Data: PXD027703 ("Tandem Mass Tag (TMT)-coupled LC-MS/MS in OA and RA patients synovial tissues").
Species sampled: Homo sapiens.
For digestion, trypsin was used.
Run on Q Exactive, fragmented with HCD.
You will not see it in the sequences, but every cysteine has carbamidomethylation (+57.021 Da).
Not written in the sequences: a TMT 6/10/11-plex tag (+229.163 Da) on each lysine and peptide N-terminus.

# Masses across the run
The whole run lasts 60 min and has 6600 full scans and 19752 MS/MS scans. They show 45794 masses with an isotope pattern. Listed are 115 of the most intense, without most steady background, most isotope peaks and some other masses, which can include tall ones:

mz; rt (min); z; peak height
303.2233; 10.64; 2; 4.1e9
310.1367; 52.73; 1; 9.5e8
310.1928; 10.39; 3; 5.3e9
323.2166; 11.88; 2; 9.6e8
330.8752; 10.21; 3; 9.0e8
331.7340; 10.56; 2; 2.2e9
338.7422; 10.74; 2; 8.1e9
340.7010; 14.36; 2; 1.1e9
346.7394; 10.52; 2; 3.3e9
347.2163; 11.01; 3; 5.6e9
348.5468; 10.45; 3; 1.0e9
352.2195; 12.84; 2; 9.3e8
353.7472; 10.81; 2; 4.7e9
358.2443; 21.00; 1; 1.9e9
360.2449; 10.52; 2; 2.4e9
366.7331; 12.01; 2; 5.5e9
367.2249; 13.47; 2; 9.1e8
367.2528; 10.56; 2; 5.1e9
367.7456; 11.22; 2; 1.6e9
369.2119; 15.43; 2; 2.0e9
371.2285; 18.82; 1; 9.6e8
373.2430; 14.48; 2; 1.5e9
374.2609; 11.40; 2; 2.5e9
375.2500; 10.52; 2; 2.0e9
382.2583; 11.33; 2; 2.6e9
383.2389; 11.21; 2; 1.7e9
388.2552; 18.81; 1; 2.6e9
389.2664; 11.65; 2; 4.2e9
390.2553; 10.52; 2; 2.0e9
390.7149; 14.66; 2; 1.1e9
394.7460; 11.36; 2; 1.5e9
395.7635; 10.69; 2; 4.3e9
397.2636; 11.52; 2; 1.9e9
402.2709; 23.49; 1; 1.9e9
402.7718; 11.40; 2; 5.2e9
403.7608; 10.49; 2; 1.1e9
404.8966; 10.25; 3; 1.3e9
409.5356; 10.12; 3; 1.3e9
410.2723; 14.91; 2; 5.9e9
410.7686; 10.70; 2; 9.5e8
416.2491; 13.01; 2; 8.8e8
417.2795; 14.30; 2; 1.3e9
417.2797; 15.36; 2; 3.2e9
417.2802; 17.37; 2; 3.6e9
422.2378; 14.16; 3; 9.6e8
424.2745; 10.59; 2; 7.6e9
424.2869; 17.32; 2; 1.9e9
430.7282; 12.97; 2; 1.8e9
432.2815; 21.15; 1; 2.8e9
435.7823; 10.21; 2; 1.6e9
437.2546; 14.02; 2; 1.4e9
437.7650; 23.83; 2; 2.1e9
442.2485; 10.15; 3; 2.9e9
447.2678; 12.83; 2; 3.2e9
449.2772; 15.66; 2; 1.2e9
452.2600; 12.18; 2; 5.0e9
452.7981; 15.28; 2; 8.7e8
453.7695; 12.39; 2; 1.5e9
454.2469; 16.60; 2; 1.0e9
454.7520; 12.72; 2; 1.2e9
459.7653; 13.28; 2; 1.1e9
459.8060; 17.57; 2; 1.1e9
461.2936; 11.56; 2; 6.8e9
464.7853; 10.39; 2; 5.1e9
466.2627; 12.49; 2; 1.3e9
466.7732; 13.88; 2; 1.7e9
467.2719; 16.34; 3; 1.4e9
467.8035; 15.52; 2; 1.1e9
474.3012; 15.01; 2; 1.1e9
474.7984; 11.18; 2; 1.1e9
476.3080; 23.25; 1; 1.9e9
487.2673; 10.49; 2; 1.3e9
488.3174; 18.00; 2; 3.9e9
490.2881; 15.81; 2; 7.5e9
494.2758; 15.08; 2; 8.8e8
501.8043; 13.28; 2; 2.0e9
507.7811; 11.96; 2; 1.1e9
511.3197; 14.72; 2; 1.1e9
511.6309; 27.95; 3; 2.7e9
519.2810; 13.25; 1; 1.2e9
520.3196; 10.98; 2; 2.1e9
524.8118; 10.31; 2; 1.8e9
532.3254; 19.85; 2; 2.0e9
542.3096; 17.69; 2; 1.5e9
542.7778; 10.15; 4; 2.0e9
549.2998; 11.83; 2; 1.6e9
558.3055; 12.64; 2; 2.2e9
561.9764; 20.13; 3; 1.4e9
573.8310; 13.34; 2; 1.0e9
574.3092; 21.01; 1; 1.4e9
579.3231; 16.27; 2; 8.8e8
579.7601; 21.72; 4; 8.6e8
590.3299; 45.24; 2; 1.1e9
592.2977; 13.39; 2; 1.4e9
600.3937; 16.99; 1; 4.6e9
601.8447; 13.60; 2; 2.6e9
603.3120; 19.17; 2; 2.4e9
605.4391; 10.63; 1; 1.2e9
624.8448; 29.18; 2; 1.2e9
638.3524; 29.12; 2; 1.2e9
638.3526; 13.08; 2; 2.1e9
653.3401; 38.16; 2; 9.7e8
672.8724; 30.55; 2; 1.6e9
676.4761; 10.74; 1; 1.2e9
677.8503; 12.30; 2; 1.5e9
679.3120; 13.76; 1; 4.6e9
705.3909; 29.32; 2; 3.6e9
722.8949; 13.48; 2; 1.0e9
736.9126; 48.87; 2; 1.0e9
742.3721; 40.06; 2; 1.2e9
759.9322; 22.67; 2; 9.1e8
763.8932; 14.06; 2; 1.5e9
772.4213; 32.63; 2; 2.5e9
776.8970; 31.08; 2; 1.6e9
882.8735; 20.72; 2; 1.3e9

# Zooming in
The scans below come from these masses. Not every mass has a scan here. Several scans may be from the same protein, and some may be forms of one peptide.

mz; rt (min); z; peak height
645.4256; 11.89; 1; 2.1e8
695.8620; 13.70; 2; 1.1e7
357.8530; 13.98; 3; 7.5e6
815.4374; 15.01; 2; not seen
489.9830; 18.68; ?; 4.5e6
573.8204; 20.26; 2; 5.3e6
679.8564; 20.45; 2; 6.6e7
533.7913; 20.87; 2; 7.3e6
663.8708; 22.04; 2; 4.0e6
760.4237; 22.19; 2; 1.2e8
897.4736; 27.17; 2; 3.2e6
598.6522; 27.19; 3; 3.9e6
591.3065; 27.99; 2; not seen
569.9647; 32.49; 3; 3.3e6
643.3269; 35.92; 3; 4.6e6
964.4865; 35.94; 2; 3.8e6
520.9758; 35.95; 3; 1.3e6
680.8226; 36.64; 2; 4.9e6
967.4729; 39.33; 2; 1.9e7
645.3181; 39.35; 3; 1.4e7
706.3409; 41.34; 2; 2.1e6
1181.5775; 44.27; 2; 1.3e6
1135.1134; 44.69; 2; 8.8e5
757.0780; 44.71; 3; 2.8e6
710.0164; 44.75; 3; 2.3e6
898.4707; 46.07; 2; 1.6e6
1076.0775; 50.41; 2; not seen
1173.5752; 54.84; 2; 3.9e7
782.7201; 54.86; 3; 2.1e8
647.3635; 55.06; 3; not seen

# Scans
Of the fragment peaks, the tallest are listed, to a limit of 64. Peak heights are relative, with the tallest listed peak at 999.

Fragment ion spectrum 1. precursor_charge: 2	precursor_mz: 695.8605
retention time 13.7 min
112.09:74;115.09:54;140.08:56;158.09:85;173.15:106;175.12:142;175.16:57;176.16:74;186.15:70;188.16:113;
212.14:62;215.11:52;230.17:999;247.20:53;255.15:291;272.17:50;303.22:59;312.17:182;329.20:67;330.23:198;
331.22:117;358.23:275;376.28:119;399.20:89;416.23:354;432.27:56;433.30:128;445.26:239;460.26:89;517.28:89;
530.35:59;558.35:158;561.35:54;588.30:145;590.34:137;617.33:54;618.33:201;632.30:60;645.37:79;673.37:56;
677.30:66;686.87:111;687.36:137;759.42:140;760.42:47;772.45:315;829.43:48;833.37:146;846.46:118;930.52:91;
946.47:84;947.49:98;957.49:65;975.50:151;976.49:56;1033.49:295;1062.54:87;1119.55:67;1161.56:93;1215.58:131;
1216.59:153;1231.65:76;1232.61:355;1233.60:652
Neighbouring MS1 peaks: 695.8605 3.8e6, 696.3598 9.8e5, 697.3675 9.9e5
Ranked matches: {"QSISNSESGPR": "99%"}
Fragment matches: 112.09 -> immonium R-NH3; 158.09 -> y1-NH3; 175.12 -> y1; 230.17 -> whole tag; 255.15 -> y2-NH3; 272.17 -> y2; 312.17 -> y3-NH3; 329.20 -> y3; 330.23 -> a1; 358.23 -> b1; 399.20 -> y4-NH3; 416.23 -> y4; 445.26 -> b2; 530.35 -> a3; 558.35 -> b3; 632.30 -> y6; 645.37 -> b4; 687.36 -> precursor-NH3++; 759.42 -> b5; 829.43 -> b6-NH3; 833.37 -> y8; 846.46 -> b6; 946.47 -> y9; 957.49 -> b7-H2O; 975.50 -> b7; 1033.49 -> y10; 1062.54 -> b8; 1119.55 -> b9; 1216.59 -> b10

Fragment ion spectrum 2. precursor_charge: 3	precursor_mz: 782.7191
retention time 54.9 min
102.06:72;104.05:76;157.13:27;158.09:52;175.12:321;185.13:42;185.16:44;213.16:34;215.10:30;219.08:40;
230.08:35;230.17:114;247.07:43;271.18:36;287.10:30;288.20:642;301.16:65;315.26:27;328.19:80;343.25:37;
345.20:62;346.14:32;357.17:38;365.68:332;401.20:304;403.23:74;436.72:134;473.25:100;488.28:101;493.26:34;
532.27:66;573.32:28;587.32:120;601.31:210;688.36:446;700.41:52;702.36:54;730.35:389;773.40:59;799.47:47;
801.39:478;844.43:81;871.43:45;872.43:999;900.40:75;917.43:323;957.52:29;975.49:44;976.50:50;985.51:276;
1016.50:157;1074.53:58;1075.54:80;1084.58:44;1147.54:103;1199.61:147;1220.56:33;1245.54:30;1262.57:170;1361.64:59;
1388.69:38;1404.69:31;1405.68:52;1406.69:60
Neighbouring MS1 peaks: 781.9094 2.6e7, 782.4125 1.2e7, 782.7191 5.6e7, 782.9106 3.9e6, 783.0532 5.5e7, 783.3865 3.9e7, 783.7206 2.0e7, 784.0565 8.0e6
Ranked matches: {"DQQEAALVDMVNDGVEDLR": "99%"}
Fragment matches: 102.06 -> immonium E; 104.05 -> immonium M; 157.13 -> int. AL-CO; 158.09 -> y1-NH3; 175.12 -> y1; 185.13 -> int. AL; 185.16 -> int. LV-CO; 213.16 -> int. LV; 215.10 -> int. VD; 219.08 -> int. DM-CO; 230.08 -> int. ND; 230.17 -> whole tag; 247.07 -> int. DM; 271.18 -> y2-NH3; 287.10 -> int. NDG; 288.20 -> y2; 328.19 -> int. LVD; 345.20 -> b1; 346.14 -> int. VDM; 403.23 -> y3; 473.25 -> b2; 532.27 -> y4; 573.32 -> a3; 601.31 -> b3; 688.36 -> y6; 702.36 -> a4; 730.35 -> b4; 773.40 -> a5; 801.39 -> b5; 844.43 -> a6; 872.43 -> b6; 900.40 -> y8-NH3; 917.43 -> y8; 957.52 -> a7; 985.51 -> b7; 1016.50 -> y9; 1084.58 -> b8; 1147.54 -> y10; 1199.61 -> b9; 1245.54 -> y11-NH3; 1262.57 -> y11; 1361.64 -> y12

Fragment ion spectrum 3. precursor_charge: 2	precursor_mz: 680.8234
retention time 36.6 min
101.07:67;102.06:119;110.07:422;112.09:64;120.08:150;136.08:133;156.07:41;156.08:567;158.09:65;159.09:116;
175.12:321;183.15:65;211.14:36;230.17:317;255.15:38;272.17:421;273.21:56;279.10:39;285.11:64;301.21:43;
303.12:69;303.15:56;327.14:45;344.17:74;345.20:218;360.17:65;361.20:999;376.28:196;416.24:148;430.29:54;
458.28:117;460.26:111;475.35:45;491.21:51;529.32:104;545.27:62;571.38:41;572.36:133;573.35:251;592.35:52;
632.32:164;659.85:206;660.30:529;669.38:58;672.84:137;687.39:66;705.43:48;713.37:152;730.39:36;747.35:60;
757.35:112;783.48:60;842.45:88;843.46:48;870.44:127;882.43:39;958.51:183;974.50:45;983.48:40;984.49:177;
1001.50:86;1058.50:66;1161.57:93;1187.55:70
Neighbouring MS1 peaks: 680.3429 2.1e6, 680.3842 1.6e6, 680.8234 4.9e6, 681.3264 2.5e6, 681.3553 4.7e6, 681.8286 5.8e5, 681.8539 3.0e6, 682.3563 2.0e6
Ranked matches: {"ADEDPIMGFH": "99%"}
Fragment matches: 102.06 -> immonium E; 110.07 -> immonium H; 120.08 -> immonium F; 156.08 -> y1; 230.17 -> whole tag; 273.21 -> a1; 301.21 -> b1; 303.15 -> y2; 360.17 -> y3; 416.24 -> b2; 491.21 -> y4; 545.27 -> b3; 660.30 -> b4; 757.35 -> b5; 842.45 -> a6; 870.44 -> b6; 983.48 -> b7-H2O; 1058.50 -> b8

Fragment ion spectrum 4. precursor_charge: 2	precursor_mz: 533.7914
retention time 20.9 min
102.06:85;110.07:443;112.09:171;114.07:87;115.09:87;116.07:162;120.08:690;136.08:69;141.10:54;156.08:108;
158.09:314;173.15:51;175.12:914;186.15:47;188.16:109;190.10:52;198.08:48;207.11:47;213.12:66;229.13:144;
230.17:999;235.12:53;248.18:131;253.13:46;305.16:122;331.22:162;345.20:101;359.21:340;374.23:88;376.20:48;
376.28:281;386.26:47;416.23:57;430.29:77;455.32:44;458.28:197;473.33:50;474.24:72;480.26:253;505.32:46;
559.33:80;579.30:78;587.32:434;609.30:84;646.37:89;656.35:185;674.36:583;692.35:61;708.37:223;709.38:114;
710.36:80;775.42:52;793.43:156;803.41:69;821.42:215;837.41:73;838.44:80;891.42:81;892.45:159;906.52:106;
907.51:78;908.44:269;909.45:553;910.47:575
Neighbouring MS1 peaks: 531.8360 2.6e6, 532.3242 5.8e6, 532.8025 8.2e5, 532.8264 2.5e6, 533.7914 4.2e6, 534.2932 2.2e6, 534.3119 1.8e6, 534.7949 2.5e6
Ranked matches: {"EVESFAR": "99%"}
Fragment matches: 102.06 -> immonium E; 112.09 -> immonium R-NH3; 120.08 -> immonium F; 158.09 -> y1-NH3; 175.12 -> y1; 229.13 -> y2-NH3; 230.17 -> whole tag; 331.22 -> a1; 359.21 -> b1; 430.29 -> a2; 458.28 -> b2; 480.26 -> y4; 559.33 -> a3; 587.32 -> b3; 609.30 -> y5; 656.35 -> b4-H2O; 674.36 -> b4; 708.37 -> y6; 793.43 -> a5; 803.41 -> b5-H2O; 821.42 -> b5

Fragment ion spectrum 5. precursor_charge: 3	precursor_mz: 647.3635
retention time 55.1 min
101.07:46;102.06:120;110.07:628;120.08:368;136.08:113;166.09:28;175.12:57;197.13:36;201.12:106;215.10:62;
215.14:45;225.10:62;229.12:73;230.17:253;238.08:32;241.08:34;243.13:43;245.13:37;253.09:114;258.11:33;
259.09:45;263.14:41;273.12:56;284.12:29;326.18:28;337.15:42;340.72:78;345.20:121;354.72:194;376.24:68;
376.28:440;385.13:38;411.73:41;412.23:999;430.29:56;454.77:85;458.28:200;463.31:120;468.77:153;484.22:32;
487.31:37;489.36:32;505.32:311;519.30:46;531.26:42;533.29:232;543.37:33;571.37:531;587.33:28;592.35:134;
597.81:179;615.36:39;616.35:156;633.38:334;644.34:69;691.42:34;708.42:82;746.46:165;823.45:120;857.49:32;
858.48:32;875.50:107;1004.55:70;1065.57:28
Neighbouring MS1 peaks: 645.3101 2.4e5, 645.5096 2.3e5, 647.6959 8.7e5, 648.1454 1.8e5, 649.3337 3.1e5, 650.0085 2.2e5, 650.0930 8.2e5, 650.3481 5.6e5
Ranked matches: {"DILHDLEEIQEK": "99%"}
Fragment matches: 101.07 -> immonium Q; 102.06 -> immonium E; 110.07 -> immonium H; 201.12 -> int. DL-CO; 215.14 -> int. LE-CO; 225.10 -> int. HD-CO; 229.12 -> int. DL; 230.17 -> whole tag; 241.08 -> int. EE-H2O; 243.13 -> int. LE; 253.09 -> int. HD; 258.11 -> int. QE; 259.09 -> int. EE; 345.20 -> b1; 354.72 -> b4++; 376.28 -> y1; 412.23 -> b5++; 430.29 -> a2; 458.28 -> b2; 468.77 -> b6++; 487.31 -> y2-H2O; 505.32 -> y2; 533.29 -> b7++; 543.37 -> a3; 571.37 -> b3; 597.81 -> b8++; 615.36 -> y3-H2O; 616.35 -> y3-NH3; 633.38 -> y3; 708.42 -> b4; 746.46 -> y4; 823.45 -> b5; 857.49 -> y5-H2O; 858.48 -> y5-NH3; 875.50 -> y5; 1004.55 -> y6

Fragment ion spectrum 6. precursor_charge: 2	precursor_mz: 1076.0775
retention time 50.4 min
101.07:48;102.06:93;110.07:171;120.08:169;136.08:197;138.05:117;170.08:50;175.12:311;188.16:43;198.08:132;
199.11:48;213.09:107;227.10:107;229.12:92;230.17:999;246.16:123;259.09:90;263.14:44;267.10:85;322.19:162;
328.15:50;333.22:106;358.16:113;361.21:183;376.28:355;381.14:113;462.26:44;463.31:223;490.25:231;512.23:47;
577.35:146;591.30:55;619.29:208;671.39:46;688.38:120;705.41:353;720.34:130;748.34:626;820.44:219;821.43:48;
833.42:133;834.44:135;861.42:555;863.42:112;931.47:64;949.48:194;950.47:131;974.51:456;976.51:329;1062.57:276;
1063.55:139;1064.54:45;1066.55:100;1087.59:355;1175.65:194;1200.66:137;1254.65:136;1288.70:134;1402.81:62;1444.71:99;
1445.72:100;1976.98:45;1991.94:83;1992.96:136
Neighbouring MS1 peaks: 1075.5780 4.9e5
Ranked matches: {"FEEDLLLLEDQNSK": "90%"}
Fragment matches: 101.07 -> immonium Q; 102.06 -> immonium E; 120.08 -> immonium F; 230.17 -> whole tag; 358.16 -> int. EDL; 376.28 -> y1; 463.31 -> y2; 577.35 -> y3; 688.38 -> y4-NH3; 705.41 -> y4; 820.44 -> y5; 863.42 -> b5; 931.47 -> y6-H2O; 949.48 -> y6; 976.51 -> b6; 1062.57 -> y7; 1175.65 -> y8

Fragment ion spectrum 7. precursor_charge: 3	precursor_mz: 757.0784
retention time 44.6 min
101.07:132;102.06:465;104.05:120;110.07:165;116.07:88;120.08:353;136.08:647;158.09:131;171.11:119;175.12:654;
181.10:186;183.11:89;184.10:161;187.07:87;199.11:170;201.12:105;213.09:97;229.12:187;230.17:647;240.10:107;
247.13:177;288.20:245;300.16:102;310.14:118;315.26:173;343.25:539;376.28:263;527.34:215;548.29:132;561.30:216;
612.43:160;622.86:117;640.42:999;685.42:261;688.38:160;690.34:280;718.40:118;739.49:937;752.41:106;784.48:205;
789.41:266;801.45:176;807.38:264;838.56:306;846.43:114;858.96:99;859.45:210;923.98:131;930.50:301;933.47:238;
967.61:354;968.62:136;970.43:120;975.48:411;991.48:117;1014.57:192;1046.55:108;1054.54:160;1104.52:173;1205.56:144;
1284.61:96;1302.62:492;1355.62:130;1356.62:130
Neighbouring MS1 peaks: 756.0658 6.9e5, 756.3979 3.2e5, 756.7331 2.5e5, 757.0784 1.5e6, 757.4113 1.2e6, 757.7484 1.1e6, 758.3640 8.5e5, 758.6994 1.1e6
Ranked matches: {"LPSIVVEPTEGEVESGELR": "99%"}
Fragment matches: 102.06 -> immonium E; 158.09 -> y1-NH3; 171.11 -> int. PT-CO; 175.12 -> y1; 181.10 -> int. PT-H2O; 183.11 -> int. SI-H2O; 187.07 -> int. EG; 199.11 -> int. PT; 201.12 -> int. SI; 229.12 -> int. VE; 230.17 -> whole tag; 288.20 -> y2; 300.16 -> int. GEL; 315.26 -> a1; 343.25 -> b1; 527.34 -> b3; 561.30 -> y5; 612.43 -> a4; 640.42 -> b4; 690.34 -> y6; 739.49 -> b5; 789.41 -> y7; 838.56 -> b6; 967.61 -> b7; 975.48 -> y9; 1104.52 -> y10; 1205.56 -> y11; 1284.61 -> y12-H2O; 1302.62 -> y12

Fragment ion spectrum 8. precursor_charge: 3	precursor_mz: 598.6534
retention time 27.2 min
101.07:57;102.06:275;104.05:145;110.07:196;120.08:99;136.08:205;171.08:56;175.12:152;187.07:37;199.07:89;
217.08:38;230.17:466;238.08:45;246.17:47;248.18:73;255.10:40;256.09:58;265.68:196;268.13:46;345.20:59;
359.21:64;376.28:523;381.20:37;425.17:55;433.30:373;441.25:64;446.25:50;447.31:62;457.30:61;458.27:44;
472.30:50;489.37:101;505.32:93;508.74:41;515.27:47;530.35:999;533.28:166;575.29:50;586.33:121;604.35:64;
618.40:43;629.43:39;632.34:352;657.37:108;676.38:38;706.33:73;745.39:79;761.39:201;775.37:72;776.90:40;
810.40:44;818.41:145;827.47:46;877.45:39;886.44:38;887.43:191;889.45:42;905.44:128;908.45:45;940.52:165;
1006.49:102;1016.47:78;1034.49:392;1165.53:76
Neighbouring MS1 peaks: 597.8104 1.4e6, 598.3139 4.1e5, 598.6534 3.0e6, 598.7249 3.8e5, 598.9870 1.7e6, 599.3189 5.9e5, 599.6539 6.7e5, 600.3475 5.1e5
Ranked matches: {"DTSVEGSEMVPGK": "99%"}
Fragment matches: 102.06 -> immonium E; 104.05 -> immonium M; 187.07 -> int. EG; 199.07 -> int. SE-H2O; 217.08 -> int. SE; 230.17 -> whole tag; 265.68 -> y3++; 345.20 -> b1; 376.28 -> y1; 433.30 -> y2; 446.25 -> b2; 515.27 -> b3-H2O; 530.35 -> y3; 533.28 -> b3; 604.35 -> a4; 632.34 -> b4; 761.39 -> b5; 818.41 -> b6; 877.45 -> a7; 887.43 -> b7-H2O; 905.44 -> b7; 1006.49 -> a8; 1016.47 -> b8-H2O; 1034.49 -> b8; 1165.53 -> b9

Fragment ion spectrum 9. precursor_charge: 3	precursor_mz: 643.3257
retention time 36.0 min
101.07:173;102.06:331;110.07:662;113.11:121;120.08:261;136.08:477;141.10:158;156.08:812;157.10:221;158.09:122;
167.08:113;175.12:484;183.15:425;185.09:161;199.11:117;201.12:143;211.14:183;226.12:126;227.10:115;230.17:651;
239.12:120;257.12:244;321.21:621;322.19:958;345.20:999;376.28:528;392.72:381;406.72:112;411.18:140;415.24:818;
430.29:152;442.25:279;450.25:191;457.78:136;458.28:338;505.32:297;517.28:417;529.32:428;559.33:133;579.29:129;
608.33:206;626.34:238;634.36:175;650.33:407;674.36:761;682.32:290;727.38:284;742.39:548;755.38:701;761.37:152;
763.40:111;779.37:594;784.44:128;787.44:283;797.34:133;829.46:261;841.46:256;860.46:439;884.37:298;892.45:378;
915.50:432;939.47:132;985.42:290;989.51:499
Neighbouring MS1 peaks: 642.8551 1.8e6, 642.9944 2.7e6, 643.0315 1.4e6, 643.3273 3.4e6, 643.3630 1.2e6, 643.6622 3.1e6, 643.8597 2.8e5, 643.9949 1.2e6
Ranked matches: {"DPPSEPSPLEAEFQR": "99%"}
Fragment matches: 101.07 -> immonium Q; 102.06 -> immonium E; 120.08 -> immonium F; 158.09 -> y1-NH3; 175.12 -> y1; 230.17 -> whole tag; 345.20 -> b1; 442.25 -> b2; 450.25 -> y3; 579.29 -> y4; 608.33 -> b4-H2O; 626.34 -> b4; 650.33 -> y5; 727.38 -> a5; 755.38 -> b5; 761.37 -> y6-H2O; 779.37 -> y6; 892.45 -> y7; 939.47 -> b7; 989.51 -> y8

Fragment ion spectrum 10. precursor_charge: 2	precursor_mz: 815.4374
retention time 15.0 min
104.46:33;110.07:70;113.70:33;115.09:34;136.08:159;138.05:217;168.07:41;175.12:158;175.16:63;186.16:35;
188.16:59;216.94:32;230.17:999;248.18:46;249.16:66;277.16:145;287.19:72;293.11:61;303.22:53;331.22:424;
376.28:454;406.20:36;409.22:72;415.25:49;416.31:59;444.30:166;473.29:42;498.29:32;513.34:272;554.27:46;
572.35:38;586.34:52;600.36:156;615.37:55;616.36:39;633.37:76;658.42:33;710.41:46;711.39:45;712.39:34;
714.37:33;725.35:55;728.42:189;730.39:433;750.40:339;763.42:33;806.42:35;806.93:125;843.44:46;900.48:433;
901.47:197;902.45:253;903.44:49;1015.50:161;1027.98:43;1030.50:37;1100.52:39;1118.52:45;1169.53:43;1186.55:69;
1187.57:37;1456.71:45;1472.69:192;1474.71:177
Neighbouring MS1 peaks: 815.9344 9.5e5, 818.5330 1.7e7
Ranked matches: {"TIGNN[Deamidated]GDQSHK": "99%"}
Fragment matches: 110.07 -> immonium H; 230.17 -> whole tag; 303.22 -> a1; 331.22 -> b1; 376.28 -> y1; 416.31 -> a2; 444.30 -> b2; 513.34 -> y2; 600.36 -> y3; 615.37 -> b4; 710.41 -> y4-H2O; 711.39 -> y4-NH3; 712.39 -> b5-H2O; 728.42 -> y4; 730.39 -> b5; 806.42 -> precursor-H2O++; 806.93 -> precursor-NH3++; 843.44 -> y5; 900.48 -> y6; 902.45 -> b7; 1015.50 -> y7; 1030.50 -> b8; 1100.52 -> b9-NH3; 1169.53 -> y9-NH3; 1186.55 -> y9

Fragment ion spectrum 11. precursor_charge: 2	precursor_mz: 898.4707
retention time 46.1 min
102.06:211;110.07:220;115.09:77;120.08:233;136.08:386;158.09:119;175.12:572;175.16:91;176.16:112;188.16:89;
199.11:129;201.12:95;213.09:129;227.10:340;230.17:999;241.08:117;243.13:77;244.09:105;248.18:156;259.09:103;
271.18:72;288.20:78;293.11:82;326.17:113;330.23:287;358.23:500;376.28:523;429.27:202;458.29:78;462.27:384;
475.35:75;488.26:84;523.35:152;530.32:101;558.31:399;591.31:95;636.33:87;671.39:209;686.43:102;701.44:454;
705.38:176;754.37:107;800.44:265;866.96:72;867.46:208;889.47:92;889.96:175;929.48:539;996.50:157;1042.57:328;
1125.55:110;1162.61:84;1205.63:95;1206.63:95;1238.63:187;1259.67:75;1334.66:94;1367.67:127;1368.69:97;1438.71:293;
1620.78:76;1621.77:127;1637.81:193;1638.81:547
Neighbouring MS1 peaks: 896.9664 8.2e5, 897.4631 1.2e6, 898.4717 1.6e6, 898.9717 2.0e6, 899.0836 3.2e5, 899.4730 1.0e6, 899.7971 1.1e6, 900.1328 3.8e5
Ranked matches: {"QAELEEIYESSIR": "99%"}
Fragment matches: 102.06 -> immonium E; 136.08 -> immonium Y; 158.09 -> y1-NH3; 175.12 -> y1; 201.12 -> int. SI; 230.17 -> whole tag; 241.08 -> int. EE-H2O; 243.13 -> int. EL; 259.09 -> int. EE; 271.18 -> y2-NH3; 288.20 -> y2; 293.11 -> int. YE; 330.23 -> a1; 358.23 -> b1; 429.27 -> b2; 462.27 -> y4; 530.32 -> a3; 558.31 -> b3; 591.31 -> y5; 671.39 -> b4; 754.37 -> y6; 800.44 -> b5; 867.46 -> y7; 889.47 -> precursor-H2O++; 889.96 -> precursor-NH3++; 929.48 -> b6; 996.50 -> y8; 1042.57 -> b7; 1125.55 -> y9; 1205.63 -> b8; 1206.63 -> b8 13C; 1238.63 -> y10; 1334.66 -> b9; 1367.67 -> y11; 1438.71 -> y12

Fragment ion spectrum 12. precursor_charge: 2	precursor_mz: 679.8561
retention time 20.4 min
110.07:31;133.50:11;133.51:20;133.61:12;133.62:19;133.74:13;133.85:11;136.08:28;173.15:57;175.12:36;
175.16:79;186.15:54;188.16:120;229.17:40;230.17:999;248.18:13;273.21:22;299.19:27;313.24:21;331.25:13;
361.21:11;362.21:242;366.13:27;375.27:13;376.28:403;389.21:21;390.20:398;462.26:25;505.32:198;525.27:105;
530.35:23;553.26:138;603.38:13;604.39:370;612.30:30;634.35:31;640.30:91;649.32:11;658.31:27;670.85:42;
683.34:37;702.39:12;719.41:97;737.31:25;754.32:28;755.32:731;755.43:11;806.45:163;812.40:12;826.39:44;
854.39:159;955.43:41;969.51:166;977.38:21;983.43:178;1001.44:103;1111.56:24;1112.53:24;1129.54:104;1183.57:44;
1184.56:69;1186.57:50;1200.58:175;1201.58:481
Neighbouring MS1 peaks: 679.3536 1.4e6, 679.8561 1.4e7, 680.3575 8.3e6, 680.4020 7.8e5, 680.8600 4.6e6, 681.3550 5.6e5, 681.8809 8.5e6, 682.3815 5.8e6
Ranked matches: no reliable match

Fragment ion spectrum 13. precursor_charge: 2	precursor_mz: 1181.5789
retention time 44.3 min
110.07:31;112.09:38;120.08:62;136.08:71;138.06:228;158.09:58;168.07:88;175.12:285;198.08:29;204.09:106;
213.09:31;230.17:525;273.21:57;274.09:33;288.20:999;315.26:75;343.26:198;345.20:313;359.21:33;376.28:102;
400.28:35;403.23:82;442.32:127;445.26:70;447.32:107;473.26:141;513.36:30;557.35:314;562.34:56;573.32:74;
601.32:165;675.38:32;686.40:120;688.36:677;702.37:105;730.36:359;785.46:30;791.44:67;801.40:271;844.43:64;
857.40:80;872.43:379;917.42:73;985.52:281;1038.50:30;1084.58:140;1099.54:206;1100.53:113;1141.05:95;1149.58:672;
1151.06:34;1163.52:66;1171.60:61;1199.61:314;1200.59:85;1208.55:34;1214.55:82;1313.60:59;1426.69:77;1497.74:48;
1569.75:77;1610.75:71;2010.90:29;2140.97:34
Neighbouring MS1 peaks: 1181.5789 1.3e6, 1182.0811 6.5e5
Against scan 2, this peptide measures about 16.01 Da heavier. The peaks in common include that scan's b6, b7, b8, b9, y1, y2, y3 and y6.
Ranked matches: {"DQQEAALVDM[Oxidation]VNDGVEDLR": "99%"}
Fragment matches: 112.09 -> immonium R-NH3; 158.09 -> y1-NH3; 175.12 -> y1; 230.17 -> whole tag; 288.20 -> y2; 345.20 -> b1; 403.23 -> y3; 445.26 -> a2; 473.26 -> b2; 573.32 -> a3; 601.32 -> b3; 688.36 -> y6; 702.37 -> a4; 730.36 -> b4; 801.40 -> b5; 872.43 -> b6; 985.52 -> b7; 1084.58 -> b8; 1099.54 -> y10-CH4SO; 1149.58 -> precursor-CH4SO++; 1199.61 -> b9

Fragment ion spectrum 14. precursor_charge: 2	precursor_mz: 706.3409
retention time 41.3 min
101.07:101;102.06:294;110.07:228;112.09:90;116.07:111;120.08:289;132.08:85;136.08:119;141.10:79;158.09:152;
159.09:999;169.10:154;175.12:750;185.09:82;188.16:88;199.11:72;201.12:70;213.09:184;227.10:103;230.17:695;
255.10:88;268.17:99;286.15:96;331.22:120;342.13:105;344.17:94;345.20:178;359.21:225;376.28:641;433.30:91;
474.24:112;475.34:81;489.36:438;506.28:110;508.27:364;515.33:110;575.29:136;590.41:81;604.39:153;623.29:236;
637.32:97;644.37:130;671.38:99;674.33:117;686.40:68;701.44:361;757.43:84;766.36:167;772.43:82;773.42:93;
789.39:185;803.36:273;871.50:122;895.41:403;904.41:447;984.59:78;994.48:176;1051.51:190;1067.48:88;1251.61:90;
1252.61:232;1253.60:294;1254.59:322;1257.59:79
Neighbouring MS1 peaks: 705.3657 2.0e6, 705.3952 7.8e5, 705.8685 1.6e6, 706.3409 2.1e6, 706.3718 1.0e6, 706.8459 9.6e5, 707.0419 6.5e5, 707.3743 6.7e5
Ranked matches: {"DETVDDFWR": "99%"}
Fragment matches: 102.06 -> immonium E; 112.09 -> immonium R-NH3; 120.08 -> immonium F; 158.09 -> y1-NH3; 159.09 -> immonium W; 175.12 -> y1; 230.17 -> whole tag; 344.17 -> y2-NH3; 345.20 -> b1; 474.24 -> b2; 508.27 -> y3; 575.29 -> b3; 623.29 -> y4; 789.39 -> b5; 904.41 -> b6; 1067.48 -> y8
Apparently also in the isolation window: EFMEEVIQR (2+, m/z 705.37): 506.28 -> b2; 515.33 -> y4; 637.32 -> b3; 766.36 -> b4; 773.42 -> y6; 895.41 -> b5; 994.48 -> b6

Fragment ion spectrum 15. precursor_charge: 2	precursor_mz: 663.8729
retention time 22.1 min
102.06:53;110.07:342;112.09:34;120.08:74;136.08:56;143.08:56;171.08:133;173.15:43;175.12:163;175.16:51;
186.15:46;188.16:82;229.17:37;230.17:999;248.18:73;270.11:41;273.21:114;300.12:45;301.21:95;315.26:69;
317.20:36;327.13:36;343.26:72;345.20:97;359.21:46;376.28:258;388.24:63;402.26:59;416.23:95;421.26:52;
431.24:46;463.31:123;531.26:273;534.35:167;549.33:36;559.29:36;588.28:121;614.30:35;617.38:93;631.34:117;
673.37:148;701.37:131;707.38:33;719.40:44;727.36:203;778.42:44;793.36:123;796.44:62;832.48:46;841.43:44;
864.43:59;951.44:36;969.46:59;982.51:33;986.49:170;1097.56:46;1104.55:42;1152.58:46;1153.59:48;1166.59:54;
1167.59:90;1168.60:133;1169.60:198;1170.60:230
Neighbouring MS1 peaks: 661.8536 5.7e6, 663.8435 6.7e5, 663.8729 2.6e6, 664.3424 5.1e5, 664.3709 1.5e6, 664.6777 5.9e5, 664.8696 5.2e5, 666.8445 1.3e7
Ranked matches: {"ATFAEDSK": "90%"}
Fragment matches: 102.06 -> immonium E; 120.08 -> immonium F; 230.17 -> whole tag; 273.21 -> a1; 301.21 -> b1; 376.28 -> y1; 402.26 -> b2; 463.31 -> y2; 549.33 -> b3; 707.38 -> y4; 778.42 -> y5; 864.43 -> b6

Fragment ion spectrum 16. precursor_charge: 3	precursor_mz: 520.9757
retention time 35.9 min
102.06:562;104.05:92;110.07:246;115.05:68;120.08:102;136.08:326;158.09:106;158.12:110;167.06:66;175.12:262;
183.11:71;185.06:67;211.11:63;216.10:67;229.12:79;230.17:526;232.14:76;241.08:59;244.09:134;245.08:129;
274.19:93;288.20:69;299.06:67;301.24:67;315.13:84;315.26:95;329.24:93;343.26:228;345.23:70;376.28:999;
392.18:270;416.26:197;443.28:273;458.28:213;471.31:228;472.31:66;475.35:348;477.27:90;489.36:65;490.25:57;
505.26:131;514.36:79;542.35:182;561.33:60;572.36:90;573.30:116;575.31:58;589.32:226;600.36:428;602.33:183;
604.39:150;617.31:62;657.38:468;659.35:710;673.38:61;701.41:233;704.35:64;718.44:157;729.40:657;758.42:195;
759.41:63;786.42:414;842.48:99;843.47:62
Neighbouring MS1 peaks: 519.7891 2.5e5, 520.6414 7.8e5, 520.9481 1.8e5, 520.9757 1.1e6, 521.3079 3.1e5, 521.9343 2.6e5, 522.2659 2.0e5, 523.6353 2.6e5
Ranked matches: {"LQEEINEVK with an M+1 precursor": "99%"}
Fragment matches: 102.06 -> immonium E; 230.17 -> whole tag; 315.26 -> a1; 343.26 -> b1; 376.28 -> y1; 416.26 -> y5++; 471.31 -> b2; 475.35 -> y2; 572.36 -> a3; 600.36 -> b3; 604.39 -> y3; 701.41 -> y4-NH3; 718.44 -> y4; 729.40 -> b4; 842.48 -> b5

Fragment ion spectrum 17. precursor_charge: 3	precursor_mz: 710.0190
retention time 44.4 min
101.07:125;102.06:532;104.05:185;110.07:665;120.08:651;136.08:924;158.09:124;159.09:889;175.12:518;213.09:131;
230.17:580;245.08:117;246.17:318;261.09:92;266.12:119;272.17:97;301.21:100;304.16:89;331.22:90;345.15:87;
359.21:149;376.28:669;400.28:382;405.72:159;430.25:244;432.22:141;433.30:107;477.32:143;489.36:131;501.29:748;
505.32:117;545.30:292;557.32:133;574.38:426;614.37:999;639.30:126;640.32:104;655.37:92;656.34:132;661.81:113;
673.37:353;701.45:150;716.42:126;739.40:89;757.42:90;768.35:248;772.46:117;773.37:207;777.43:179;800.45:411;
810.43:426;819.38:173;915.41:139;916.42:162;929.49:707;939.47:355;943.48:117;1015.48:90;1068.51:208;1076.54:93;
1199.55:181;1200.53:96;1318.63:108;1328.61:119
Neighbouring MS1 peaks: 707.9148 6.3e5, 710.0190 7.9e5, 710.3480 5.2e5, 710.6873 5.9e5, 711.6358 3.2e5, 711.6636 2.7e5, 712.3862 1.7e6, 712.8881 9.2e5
Ranked matches: {"EAALWEMEEHQLQER": "99%"}
Fragment matches: 101.07 -> immonium Q; 102.06 -> immonium E; 104.05 -> immonium M; 110.07 -> immonium H; 158.09 -> y1-NH3; 159.09 -> immonium W; 175.12 -> y1; 230.17 -> whole tag; 261.09 -> int. EM; 266.12 -> int. HQ; 304.16 -> y2; 331.22 -> a1; 359.21 -> b1; 405.72 -> y6++; 430.25 -> b2; 432.22 -> y3; 501.29 -> b3; 545.30 -> y4; 614.37 -> b4; 655.37 -> y5-H2O; 656.34 -> y5-NH3; 673.37 -> y5; 800.45 -> b5; 810.43 -> y6; 929.49 -> b6; 939.47 -> y7; 1068.51 -> y8; 1199.55 -> y9; 1318.63 -> b9; 1328.61 -> y10

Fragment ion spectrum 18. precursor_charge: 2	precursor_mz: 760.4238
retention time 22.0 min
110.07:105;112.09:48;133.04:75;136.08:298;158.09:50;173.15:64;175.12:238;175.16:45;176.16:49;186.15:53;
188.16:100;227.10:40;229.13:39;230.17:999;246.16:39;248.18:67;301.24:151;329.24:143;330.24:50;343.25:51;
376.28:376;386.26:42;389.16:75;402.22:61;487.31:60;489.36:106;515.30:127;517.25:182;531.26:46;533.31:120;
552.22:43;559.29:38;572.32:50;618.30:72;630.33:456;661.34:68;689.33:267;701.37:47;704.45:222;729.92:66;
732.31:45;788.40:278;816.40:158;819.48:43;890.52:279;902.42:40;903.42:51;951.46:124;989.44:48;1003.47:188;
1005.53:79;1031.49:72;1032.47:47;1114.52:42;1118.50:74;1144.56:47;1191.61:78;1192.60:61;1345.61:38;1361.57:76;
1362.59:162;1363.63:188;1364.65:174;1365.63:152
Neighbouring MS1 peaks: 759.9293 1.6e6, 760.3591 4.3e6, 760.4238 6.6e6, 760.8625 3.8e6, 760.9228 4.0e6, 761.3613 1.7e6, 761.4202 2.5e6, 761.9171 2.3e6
Ranked matches: unidentified

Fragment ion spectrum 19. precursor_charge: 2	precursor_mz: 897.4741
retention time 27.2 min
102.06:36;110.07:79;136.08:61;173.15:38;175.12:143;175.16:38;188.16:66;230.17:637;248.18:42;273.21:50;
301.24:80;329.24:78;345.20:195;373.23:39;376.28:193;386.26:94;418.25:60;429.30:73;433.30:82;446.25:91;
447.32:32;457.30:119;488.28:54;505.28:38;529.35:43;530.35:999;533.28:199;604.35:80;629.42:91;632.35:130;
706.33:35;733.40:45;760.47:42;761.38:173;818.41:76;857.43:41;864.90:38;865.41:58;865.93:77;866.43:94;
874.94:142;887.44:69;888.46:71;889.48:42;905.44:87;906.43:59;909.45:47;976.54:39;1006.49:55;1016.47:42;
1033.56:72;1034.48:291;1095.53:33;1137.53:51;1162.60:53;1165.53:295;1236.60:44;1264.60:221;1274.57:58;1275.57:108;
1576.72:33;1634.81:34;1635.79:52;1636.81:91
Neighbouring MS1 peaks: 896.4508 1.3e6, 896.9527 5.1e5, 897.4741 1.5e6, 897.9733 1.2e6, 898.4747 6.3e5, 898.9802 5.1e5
The same neutral mass as scan 8, in a different charge state and at about the same time. The peaks in common include that scan's b5, b6, b7, b8, b9, y1, y2 and y3.
Ranked matches: {"DTSVEGSEMVPGK": "99%"}
Fragment matches: 102.06 -> immonium E; 230.17 -> whole tag; 345.20 -> b1; 376.28 -> y1; 418.25 -> a2; 433.30 -> y2; 446.25 -> b2; 505.28 -> a3; 530.35 -> y3; 533.28 -> b3; 604.35 -> a4; 629.42 -> y4; 632.35 -> b4; 733.40 -> a5; 760.47 -> y5; 761.38 -> b5; 818.41 -> b6; 887.44 -> b7-H2O; 905.44 -> b7; 976.54 -> y7; 1006.49 -> a8; 1016.47 -> b8-H2O; 1033.56 -> y8; 1034.48 -> b8; 1137.53 -> a9; 1162.60 -> y9; 1165.53 -> b9; 1236.60 -> a10; 1264.60 -> b10

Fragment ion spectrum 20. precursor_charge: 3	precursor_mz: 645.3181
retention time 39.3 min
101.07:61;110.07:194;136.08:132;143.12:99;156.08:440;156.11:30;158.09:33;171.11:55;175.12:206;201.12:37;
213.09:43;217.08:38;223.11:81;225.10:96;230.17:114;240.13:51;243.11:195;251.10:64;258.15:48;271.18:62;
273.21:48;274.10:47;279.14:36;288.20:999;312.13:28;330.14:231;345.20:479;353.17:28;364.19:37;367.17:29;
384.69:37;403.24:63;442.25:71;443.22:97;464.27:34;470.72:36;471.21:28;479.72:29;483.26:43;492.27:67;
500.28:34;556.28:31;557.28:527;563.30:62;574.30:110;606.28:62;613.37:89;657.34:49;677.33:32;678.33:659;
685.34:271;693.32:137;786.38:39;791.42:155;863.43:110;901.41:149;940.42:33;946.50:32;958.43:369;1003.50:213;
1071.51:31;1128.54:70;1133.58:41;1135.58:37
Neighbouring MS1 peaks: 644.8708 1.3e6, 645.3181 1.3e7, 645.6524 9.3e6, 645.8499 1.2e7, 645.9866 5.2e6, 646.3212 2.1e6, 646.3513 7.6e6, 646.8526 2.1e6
Ranked matches: {"DPDQTDGLGLSYLSSH": "99%"}
Fragment matches: 101.07 -> immonium Q; 110.07 -> immonium H; 136.08 -> immonium Y; 143.12 -> int. GL-CO; 156.08 -> y1; 171.11 -> int. GL; 201.12 -> int. LS; 213.09 -> int. PD; 217.08 -> int. TD; 223.11 -> int. SY-CO; 225.10 -> y2-H2O; 230.17 -> whole tag; 240.13 -> int. GLS-H2O; 243.11 -> y2; 251.10 -> int. SY; 258.15 -> int. GLS; 274.10 -> int. TDG; 312.13 -> y3-H2O; 330.14 -> y3; 345.20 -> b1; 364.19 -> int. LSY; 442.25 -> b2; 443.22 -> y4; 557.28 -> b3; 657.34 -> a4; 685.34 -> b4; 693.32 -> y6; 786.38 -> b5; 863.43 -> y8; 901.41 -> b6; 940.42 -> b7-H2O; 958.43 -> b7; 1071.51 -> b8; 1128.54 -> b9

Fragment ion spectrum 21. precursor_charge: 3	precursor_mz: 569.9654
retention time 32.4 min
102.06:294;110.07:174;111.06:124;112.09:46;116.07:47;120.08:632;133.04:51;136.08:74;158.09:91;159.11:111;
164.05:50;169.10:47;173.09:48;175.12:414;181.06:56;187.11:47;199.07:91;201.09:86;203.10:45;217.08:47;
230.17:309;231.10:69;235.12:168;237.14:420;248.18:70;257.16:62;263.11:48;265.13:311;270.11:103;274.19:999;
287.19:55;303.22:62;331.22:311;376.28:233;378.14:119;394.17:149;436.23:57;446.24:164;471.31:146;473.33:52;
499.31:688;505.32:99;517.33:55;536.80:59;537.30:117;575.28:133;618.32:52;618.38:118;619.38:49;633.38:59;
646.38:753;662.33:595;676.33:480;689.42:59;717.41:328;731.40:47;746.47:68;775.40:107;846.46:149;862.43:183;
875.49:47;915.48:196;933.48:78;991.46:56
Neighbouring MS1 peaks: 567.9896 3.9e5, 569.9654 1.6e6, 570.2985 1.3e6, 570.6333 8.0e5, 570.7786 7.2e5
Ranked matches: {"TPAFAESVTEGDVR": "99%"}
Fragment matches: 102.06 -> immonium E; 112.09 -> immonium R-NH3; 120.08 -> immonium F; 158.09 -> y1-NH3; 159.11 -> int. SV-CO; 169.10 -> int. PA; 173.09 -> int. AE-CO; 175.12 -> y1; 187.11 -> int. SV; 199.07 -> int. ES-H2O; 201.09 -> int. AE; 203.10 -> int. TE-CO; 217.08 -> int. ES; 230.17 -> whole tag; 231.10 -> int. TE; 257.16 -> y2-NH3; 274.19 -> y2; 303.22 -> a1; 331.22 -> b1; 446.24 -> y4; 471.31 -> a3; 499.31 -> b3; 575.28 -> y5; 618.38 -> a4; 646.38 -> b4; 676.33 -> y6; 689.42 -> a5; 717.41 -> b5; 775.40 -> y7; 846.46 -> b6; 862.43 -> y8; 915.48 -> b7-H2O; 933.48 -> b7; 991.46 -> y9

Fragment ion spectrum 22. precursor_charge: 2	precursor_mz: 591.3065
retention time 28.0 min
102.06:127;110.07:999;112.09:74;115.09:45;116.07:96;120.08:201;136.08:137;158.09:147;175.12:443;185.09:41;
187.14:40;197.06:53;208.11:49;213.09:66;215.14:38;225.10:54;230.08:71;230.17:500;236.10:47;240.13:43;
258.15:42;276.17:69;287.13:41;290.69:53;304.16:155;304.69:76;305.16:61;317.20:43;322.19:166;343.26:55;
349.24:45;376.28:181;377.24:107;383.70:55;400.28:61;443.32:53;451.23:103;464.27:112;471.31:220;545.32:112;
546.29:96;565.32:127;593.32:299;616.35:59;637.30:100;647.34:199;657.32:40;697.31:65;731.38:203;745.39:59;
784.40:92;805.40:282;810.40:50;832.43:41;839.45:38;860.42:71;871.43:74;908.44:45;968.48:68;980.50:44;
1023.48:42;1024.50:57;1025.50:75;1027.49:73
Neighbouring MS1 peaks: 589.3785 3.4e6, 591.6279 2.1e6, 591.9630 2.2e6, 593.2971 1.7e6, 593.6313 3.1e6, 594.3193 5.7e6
Ranked matches: {"SLDADEFR": "99%"}
Fragment matches: 102.06 -> immonium E; 112.09 -> immonium R-NH3; 120.08 -> immonium F; 158.09 -> y1-NH3; 175.12 -> y1; 230.17 -> whole tag; 305.16 -> y2-NH3; 317.20 -> b1; 322.19 -> y2; 451.23 -> y3; 545.32 -> b3; 616.35 -> b4; 637.30 -> y5; 731.38 -> b5; 832.43 -> a6; 860.42 -> b6

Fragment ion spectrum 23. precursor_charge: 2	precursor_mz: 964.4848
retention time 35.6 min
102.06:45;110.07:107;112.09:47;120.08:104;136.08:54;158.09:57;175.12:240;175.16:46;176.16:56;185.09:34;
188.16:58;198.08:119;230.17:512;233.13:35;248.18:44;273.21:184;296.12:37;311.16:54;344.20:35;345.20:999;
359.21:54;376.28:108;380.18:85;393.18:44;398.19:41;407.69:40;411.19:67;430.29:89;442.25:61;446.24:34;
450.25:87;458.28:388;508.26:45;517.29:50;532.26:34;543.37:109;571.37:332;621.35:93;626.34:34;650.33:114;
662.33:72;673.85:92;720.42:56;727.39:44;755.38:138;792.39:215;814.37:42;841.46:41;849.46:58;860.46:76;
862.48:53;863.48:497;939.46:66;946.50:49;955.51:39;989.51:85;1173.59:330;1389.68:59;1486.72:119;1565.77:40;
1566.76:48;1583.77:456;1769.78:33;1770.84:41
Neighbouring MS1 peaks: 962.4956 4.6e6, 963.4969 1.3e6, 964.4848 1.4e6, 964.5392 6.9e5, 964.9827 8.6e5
Same neutral mass as scan 9, at another charge and at about the same time. Recurring here: scan 9's b2, b4, b5, b7, y1, y3, y5 and y8.
Ranked matches: {"DPPSEPSPLEAEFQR": "99%"}
Fragment matches: 102.06 -> immonium E; 112.09 -> immonium R-NH3; 120.08 -> immonium F; 158.09 -> y1-NH3; 175.12 -> y1; 185.09 -> int. PS; 230.17 -> whole tag; 345.20 -> b1; 411.19 -> int. PPSE; 442.25 -> b2; 450.25 -> y3; 626.34 -> b4; 650.33 -> y5; 755.38 -> b5; 792.39 -> y14++; 939.46 -> b7; 989.51 -> y8; 1173.59 -> y10; 1389.68 -> y12; 1486.72 -> y13; 1565.77 -> y14-H2O; 1566.76 -> y14-H2O 13C; 1583.77 -> y14

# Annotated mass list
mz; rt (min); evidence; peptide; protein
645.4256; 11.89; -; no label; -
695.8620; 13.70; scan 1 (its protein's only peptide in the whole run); QSISNSESGPR; CYBB (rests on one peptide)
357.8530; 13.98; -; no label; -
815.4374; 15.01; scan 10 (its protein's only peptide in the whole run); TIGNN[Deamidated]GDQSHK; DHRS7 (rests on one peptide)
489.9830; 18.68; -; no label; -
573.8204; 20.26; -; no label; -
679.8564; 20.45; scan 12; no label; -
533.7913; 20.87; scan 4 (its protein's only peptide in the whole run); EVESFAR; GPX8 (rests on one peptide)
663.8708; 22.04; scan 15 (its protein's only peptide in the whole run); ATFAEDSK; ECE1 (rests on one peptide)
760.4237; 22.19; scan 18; no label; -
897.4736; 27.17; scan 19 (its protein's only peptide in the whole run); DTSVEGSEMVPGK; RCC1 (rests on one peptide)
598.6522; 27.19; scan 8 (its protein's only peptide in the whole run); DTSVEGSEMVPGK; RCC1 (rests on one peptide)
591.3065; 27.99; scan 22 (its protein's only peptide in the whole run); SLDADEFR; CAPS (rests on one peptide)
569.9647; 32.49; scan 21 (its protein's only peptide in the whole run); TPAFAESVTEGDVR; DLST (rests on one peptide)
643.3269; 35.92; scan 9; DPPSEPSPLEAEFQR; PTPRC
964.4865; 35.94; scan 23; DPPSEPSPLEAEFQR; PTPRC
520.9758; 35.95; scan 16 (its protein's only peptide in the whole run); LQEEINEVK with an M+1 precursor; IKBIP (rests on one peptide)
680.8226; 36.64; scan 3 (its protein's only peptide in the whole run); ADEDPIMGFH; NUTF2 (rests on one peptide)
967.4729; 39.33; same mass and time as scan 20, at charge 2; DPDQTDGLGLSYLSSH; GSN
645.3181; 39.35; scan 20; DPDQTDGLGLSYLSSH; GSN
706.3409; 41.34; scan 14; DETVDDFWR; PTPRC
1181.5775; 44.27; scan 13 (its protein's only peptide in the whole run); DQQEAALVDM[Oxidation]VNDGVEDLR; GSTP1 (rests on one peptide)
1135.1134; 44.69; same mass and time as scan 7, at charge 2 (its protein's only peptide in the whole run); LPSIVVEPTEGEVESGELR; LBH (rests on one peptide)
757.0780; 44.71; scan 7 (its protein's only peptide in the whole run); LPSIVVEPTEGEVESGELR; LBH (rests on one peptide)
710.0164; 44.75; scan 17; EAALWEMEEHQLQER; STK10
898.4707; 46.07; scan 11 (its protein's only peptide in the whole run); QAELEEIYESSIR; ADGRE5 (rests on one peptide)
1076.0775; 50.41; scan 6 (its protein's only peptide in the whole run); FEEDLLLLEDQNSK; MYH14 (rests on one peptide)
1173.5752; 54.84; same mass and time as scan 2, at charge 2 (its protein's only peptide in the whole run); DQQEAALVDMVNDGVEDLR; GSTP1 (rests on one peptide)
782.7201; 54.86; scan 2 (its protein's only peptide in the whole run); DQQEAALVDMVNDGVEDLR; GSTP1 (rests on one peptide)
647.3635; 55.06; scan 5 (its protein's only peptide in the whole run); DILHDLEEIQEK; RNF135 (rests on one peptide)

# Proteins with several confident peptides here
- Scans 9, 14 and 23: 2 peptides of Receptor-type tyrosine-protein phosphatase C (PTPRC, P08575). These scans cover residues 730-738 and 936-950 of its 1306 residues.